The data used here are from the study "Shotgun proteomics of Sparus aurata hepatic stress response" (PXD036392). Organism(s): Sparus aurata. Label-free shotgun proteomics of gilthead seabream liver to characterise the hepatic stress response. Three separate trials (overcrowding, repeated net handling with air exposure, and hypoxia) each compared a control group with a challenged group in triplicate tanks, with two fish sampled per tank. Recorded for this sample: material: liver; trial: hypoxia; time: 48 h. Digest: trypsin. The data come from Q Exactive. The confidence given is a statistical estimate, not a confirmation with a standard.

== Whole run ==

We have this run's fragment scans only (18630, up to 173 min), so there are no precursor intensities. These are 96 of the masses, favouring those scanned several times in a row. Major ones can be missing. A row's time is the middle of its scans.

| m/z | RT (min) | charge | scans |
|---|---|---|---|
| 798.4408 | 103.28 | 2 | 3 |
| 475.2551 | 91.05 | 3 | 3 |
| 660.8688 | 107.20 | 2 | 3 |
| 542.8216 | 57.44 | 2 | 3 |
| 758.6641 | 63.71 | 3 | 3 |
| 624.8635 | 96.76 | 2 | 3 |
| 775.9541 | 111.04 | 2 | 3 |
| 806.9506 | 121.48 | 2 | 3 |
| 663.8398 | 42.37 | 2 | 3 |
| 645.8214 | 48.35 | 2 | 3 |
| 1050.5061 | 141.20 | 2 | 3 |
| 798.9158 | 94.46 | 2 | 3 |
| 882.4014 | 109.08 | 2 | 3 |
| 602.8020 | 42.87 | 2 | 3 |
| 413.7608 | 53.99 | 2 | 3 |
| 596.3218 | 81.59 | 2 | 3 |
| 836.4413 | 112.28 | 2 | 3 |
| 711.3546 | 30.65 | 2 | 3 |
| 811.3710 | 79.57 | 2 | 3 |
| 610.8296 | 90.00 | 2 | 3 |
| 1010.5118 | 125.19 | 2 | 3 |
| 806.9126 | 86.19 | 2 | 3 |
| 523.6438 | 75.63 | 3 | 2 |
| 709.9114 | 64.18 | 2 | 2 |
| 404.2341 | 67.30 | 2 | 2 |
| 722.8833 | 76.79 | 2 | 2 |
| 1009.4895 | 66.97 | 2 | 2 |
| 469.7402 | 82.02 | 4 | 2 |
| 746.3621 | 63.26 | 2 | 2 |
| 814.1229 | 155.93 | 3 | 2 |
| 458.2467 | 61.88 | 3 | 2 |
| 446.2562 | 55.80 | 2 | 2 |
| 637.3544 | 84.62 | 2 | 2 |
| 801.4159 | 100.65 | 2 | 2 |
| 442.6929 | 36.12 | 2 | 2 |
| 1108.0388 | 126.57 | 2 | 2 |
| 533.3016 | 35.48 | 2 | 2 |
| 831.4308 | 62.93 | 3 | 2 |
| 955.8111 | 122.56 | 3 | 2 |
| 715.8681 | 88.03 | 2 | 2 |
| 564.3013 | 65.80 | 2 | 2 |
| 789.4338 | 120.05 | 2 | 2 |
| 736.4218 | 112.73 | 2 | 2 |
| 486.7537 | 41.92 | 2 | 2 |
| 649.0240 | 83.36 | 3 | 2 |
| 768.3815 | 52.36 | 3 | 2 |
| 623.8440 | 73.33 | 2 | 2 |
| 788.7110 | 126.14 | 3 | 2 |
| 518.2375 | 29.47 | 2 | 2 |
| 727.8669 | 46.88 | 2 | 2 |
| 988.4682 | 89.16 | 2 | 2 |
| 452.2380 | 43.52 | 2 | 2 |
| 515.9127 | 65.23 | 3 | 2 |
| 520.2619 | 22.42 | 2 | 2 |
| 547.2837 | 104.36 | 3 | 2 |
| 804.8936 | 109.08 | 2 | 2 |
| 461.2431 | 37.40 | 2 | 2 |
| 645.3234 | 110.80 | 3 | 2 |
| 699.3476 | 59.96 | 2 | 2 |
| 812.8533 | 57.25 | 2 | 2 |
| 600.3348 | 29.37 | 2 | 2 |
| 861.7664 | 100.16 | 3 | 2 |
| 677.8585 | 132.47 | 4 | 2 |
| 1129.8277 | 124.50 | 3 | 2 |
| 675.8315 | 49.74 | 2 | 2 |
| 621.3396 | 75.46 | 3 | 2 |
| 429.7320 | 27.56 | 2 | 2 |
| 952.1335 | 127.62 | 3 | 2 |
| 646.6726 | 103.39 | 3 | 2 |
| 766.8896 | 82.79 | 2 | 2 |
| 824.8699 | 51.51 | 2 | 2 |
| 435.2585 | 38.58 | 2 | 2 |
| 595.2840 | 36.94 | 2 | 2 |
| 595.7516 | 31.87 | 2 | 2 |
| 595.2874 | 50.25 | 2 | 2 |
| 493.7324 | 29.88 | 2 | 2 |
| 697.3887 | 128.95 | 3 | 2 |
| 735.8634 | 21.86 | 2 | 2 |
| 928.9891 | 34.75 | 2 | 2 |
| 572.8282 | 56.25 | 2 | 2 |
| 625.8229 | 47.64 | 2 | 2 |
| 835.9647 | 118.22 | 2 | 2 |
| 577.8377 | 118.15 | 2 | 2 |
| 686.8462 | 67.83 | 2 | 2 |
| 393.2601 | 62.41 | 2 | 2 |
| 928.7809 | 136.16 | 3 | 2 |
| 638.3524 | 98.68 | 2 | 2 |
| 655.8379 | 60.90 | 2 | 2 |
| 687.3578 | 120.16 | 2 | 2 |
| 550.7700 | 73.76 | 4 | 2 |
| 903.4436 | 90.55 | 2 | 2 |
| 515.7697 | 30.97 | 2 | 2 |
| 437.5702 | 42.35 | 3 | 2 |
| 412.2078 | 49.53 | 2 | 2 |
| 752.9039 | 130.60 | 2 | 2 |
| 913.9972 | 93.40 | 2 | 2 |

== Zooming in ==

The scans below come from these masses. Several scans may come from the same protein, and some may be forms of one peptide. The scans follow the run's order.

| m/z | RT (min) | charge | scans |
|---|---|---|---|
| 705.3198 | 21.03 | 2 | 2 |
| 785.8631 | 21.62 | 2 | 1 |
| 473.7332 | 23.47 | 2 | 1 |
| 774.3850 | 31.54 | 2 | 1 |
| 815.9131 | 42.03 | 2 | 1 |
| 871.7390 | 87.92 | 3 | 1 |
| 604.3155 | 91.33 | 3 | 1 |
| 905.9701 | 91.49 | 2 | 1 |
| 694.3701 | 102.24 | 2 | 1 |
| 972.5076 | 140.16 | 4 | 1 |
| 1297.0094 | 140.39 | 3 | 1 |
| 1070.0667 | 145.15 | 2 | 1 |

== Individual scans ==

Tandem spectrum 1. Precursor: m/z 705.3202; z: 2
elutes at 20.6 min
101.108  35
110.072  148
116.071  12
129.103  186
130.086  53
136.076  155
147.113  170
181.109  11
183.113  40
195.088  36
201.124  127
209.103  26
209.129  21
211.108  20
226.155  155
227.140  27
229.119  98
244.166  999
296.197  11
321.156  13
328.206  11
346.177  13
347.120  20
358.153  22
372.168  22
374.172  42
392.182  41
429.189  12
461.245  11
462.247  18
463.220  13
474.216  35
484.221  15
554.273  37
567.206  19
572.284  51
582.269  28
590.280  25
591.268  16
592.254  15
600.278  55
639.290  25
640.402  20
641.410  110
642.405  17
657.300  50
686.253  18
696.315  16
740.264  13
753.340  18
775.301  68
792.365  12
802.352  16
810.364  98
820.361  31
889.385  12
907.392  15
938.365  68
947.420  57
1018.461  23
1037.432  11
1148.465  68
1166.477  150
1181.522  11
Interpreted peaks: 147.113 y1, 244.166 y2, 590.280 y6, 753.340 y7, 810.364 y8, 947.420 y9, 474.216 y9++, 1018.461 y10, 1181.522 y11, 591.268 y11++, 229.119 b2, 392.182 b3, 463.220 b4, 600.278 b5, 657.300 b6, 820.361 b7, 907.392 b8, 1166.477 b11, 129.103 y1-H2O, 130.086 y1-NH3, 226.155 y2-H2O, 227.140 y2-NH3, 211.108 b2-H2O, 374.172 b3-H2O, 582.269 b5-H2O, 639.290 b6-H2O, 802.352 b7-H2O, 889.385 b8-H2O, 1148.465 b11-H2O, 201.124 a2, 572.284 a5, 792.365 a7, 696.315 prec-H2O++, 181.109 int AH-CO, 195.088 int HG, 209.103 int AH, 347.120 int SSGD, 358.153 int HGY, 372.168 int YAH, 429.189 int YAHG, 101.108 imm(K), 110.072 imm(H), 136.076 imm(Y)
Sequence: EVYAHGYSSGDPK
Confidence: 99%

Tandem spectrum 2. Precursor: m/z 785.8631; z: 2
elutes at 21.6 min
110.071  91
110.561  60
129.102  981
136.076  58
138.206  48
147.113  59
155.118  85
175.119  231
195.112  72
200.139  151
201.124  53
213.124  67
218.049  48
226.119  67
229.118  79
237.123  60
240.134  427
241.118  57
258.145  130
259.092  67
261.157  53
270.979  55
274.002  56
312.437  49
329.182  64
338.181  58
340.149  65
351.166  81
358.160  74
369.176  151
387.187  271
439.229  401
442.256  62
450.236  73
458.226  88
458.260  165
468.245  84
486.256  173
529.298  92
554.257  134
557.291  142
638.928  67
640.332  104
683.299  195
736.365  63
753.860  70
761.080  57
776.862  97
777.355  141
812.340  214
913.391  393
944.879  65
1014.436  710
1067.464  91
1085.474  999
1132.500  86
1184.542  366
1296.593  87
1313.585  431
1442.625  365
Interpreted peaks: 175.119 y1, 338.181 y2, 439.229 y3, 554.257 y4, 683.299 y5, 812.340 y6, 913.391 y7, 1014.436 y8, 1085.474 y9, 1184.542 y10, 1313.585 y11, 1442.625 y12, 258.145 b2, 387.187 b3, 486.256 b4, 557.291 b5, 1132.500 b10, 1067.464 y9-H2O, 240.134 b2-H2O, 241.118 b2-NH3, 369.176 b3-H2O, 468.245 b4-H2O, 640.332 b6-H2O, 458.260 a4, 529.298 a5, 776.862 prec-H2O++, 777.355 prec-NH3++, 201.124 int EV-CO, 229.118 int EV, 259.092 int EE, 340.149 int EEV-H2O, 358.160 int EEV, 136.076 imm(Y)
Sequence: KEEVATTEEDTYR
Confidence: 99%

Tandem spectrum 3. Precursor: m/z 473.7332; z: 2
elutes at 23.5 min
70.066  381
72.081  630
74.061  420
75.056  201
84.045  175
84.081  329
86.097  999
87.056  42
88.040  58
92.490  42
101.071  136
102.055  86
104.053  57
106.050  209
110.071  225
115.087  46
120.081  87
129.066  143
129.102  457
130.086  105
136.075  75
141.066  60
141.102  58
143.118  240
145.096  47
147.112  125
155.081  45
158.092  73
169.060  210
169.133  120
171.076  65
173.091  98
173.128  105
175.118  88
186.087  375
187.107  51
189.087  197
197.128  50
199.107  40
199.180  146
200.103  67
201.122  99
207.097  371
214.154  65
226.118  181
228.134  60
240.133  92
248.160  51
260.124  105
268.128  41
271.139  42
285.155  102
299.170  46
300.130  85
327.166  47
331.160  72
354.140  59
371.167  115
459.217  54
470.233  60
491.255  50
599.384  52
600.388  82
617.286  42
Interpreted peaks: 106.050 y1, 207.097 y2, 186.087 b2, 300.130 b3, 371.167 b4, 470.233 b5, 88.040 y1-H2O, 189.087 y2-H2O, 260.124 y3-H2O, 331.160 y4-H2O, 459.217 y5-H2O, 169.060 b2-NH3, 354.140 b4-NH3, 158.092 a2, 271.139 int QAA, 285.155 int NAV, 299.170 int AVQ, 72.081 imm(V), 74.061 imm(T), 84.045 imm(Q-NH3), 87.056 imm(N), 101.071 imm(Q)
Sequence: GQNAVQAATS
Confidence: 99%

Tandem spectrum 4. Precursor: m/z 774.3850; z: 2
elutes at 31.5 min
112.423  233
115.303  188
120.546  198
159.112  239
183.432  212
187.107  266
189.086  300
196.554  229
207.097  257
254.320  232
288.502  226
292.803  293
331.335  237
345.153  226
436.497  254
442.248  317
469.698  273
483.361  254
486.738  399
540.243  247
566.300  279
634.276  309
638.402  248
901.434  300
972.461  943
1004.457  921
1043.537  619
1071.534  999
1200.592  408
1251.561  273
Compared with scan 3, this peptide measures about 601.30 Da heavier. Shared peaks include scan 3's y2. Moved by the same mass: scan 3's b3 to 901.434 (b8 here), b4 to 972.461 (b9 here), b5 to 1071.534 (b10 here).
Interpreted peaks: 207.097 y2, 901.434 b8, 972.461 b9, 486.738 b9++, 1071.534 b10, 189.086 y2-H2O, 1043.537 a10
Sequence: MSVQRGQNAVQAATS
Confidence: 90%

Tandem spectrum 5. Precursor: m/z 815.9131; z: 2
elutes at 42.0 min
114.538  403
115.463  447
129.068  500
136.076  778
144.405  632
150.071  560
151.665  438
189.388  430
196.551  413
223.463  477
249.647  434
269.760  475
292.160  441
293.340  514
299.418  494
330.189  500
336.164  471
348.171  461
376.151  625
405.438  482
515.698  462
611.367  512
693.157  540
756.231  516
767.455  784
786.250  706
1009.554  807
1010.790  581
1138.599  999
Interpreted peaks: 611.367 y5, 767.455 y7, 1009.554 y9, 1138.599 y10, 376.151 b3-H2O, 136.076 imm(Y)
Sequence: YETVENQGVSHVLR
Confidence: 90%

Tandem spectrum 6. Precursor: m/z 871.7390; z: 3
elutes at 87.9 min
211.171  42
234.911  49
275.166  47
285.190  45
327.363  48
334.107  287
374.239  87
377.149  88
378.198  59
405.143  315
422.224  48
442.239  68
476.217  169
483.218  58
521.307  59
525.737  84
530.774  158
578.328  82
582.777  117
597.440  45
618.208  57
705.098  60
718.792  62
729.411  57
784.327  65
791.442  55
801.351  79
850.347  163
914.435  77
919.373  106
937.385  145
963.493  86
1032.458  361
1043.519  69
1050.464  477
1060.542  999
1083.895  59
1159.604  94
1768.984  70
Interpreted peaks: none
Sequence: unassigned

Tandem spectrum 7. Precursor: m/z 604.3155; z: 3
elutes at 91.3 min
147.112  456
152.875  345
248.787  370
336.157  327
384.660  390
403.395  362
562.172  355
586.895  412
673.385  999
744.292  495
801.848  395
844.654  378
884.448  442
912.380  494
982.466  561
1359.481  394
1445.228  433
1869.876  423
Interpreted peaks: 147.112 y1, 673.385 y7, 744.292 b6, 912.380 b8
Sequence: THDFNEPALIGGDIAIK
Confidence: 90%

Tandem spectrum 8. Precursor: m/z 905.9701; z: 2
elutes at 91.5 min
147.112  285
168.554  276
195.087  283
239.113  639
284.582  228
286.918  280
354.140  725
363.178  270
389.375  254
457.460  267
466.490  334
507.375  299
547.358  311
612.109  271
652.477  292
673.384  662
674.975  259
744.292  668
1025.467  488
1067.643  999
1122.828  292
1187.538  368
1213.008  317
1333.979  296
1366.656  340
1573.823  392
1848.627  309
The same neutral mass as scan 7, at another charge and at about the same time. The peaks in common include that scan's b6, y1 and y7.
Interpreted peaks: 147.112 y1, 673.384 y7, 1067.643 y11, 239.113 b2, 354.140 b3, 744.292 b6, 1025.467 b9
Sequence: THDFNEPALIGGDIAIK
Confidence: 90%

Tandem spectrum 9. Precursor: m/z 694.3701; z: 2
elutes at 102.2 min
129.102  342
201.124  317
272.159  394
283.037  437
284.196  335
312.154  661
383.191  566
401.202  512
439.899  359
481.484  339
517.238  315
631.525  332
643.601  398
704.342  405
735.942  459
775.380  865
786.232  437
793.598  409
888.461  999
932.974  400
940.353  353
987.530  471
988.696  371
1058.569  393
Interpreted peaks: 704.342 y6, 775.380 y7, 888.461 y8, 987.530 y9, 1058.569 y10, 401.202 b4, 129.102 y1-H2O, 312.154 b3-H2O, 383.191 b4-H2O, 201.124 int SL, 272.159 int SLA, 284.196 int LAV
Sequence: ESLAVLAEEGLEK
Confidence: 90%

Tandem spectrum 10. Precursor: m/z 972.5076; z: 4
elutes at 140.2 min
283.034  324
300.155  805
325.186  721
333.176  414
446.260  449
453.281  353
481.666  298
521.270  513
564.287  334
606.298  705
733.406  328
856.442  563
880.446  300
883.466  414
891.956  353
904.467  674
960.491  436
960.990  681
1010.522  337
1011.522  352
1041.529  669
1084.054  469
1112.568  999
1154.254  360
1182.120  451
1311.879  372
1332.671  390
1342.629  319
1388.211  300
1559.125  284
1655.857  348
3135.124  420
Interpreted peaks: 333.176 y3, 446.260 y4, 733.406 y7, 904.467 y9, 1041.529 y10, 521.270 y10++, 856.442 y17++, 891.956 y18++, 960.491 y19++, 300.155 b3, 883.466 b8, 1011.522 b9, 1112.568 b10, 1388.211 b26++, 325.186 int PNL, 453.281 int IKPN, 960.990 y19++ isotope
Sequence: DAIKPNLMQTLEGNPVFVHAGPFANIAHGNSSILADK
Confidence: 90%

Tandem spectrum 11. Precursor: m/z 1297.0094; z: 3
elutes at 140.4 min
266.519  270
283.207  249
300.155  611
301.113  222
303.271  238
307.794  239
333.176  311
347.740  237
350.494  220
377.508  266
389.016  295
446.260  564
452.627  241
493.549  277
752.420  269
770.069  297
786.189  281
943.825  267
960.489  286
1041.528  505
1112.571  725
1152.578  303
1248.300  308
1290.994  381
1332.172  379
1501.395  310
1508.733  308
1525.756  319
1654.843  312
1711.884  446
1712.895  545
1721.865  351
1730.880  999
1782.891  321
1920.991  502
Interpreted peaks: 333.176 y3, 446.260 y4, 1041.528 y10, 1654.843 y16, 1711.884 y17, 1782.891 y18, 960.489 y19++, 300.155 b3, 752.420 b7, 1112.571 b10, 1525.756 b14, 1721.865 b16, 1508.733 b14-NH3, 301.113 int EGN, 1712.895 y17 isotope
Sequence: DAIKPNLMQTLEGNPVFVHAGPFANIAHGNSSILADK picked at isotope +2
Confidence: 90%

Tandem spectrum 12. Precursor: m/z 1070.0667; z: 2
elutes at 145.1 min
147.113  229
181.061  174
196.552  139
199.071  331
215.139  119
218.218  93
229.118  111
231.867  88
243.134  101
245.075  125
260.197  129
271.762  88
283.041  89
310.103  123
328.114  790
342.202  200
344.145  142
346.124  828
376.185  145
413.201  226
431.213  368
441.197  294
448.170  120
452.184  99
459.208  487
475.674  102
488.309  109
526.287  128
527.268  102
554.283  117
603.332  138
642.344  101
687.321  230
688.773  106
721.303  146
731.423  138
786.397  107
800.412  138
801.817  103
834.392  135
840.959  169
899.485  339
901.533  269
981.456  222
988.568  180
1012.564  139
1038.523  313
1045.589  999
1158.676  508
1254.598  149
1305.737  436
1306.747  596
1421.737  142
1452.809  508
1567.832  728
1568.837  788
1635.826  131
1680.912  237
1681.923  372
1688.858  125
Interpreted peaks: 147.113 y1, 260.197 y2, 488.309 y4, 603.332 y5, 731.423 y6, 901.533 y8, 988.568 y9, 1045.589 y10, 1158.676 y11, 1305.737 y12, 1452.809 y13, 1567.832 y14, 1680.912 y15, 840.959 y15++, 346.124 b3, 459.208 b4, 687.321 b6, 834.392 b7, 981.456 b8, 199.071 b2-H2O, 328.114 b3-H2O, 441.197 b4-H2O, 554.283 b5-H2O, 431.213 a4, 215.139 int EI-CO, 229.118 int ID, 243.134 int EI, 245.075 int DE, 342.202 int IID, 344.145 int DEV, 376.185 int IDF, 1306.747 y12 isotope, 1568.837 y14 isotope, 1681.923 y15 isotope
Sequence: ESEIIDFFLGSGLKDEVLK
Confidence: 99%

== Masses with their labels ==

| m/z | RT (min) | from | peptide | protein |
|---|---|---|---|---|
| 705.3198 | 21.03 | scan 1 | EVYAHGYSSGDPK | MGST3 |
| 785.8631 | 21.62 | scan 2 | KEEVATTEEDTYR | Metalloendopeptidase (A0A671UHR6) |
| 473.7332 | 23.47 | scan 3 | GQNAVQAATS | RPS2 |
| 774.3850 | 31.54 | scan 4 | MSVQRGQNAVQAATS | RPS2 |
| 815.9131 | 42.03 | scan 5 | YETVENQGVSHVLR | Ubiquinol-cytochrome c reductase core protein 2a (A0A671XZB4) |
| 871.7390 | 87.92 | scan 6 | no label | - |
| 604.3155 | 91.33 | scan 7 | THDFNEPALIGGDIAIK | Metalloendopeptidase (A0A671UHR6) |
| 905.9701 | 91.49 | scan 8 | THDFNEPALIGGDIAIK | Metalloendopeptidase (A0A671UHR6) |
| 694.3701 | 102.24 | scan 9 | ESLAVLAEEGLEK | AGXT |
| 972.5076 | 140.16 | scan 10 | DAIKPNLMQTLEGNPVFVHAGPFANIAHGNSSILADK | MTHFD1 |
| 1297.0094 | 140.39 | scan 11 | DAIKPNLMQTLEGNPVFVHAGPFANIAHGNSSILADK picked at isotope +2 | MTHFD1 |
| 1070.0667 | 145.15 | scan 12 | ESEIIDFFLGSGLKDEVLK | RPS2 |

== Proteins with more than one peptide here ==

- Scans 2, 7 and 8: 2 peptides of Metalloendopeptidase (LOC115580127, A0A671UHR6). These scans cover residues 20-32 and 48-64 of its 268 residues.
- Scans 3, 4 and 12: 3 peptides of Small ribosomal subunit protein uS5 (RPS2, A0A671Y3F5). These scans cover residues 299-317 and 489-503 of its 503 residues.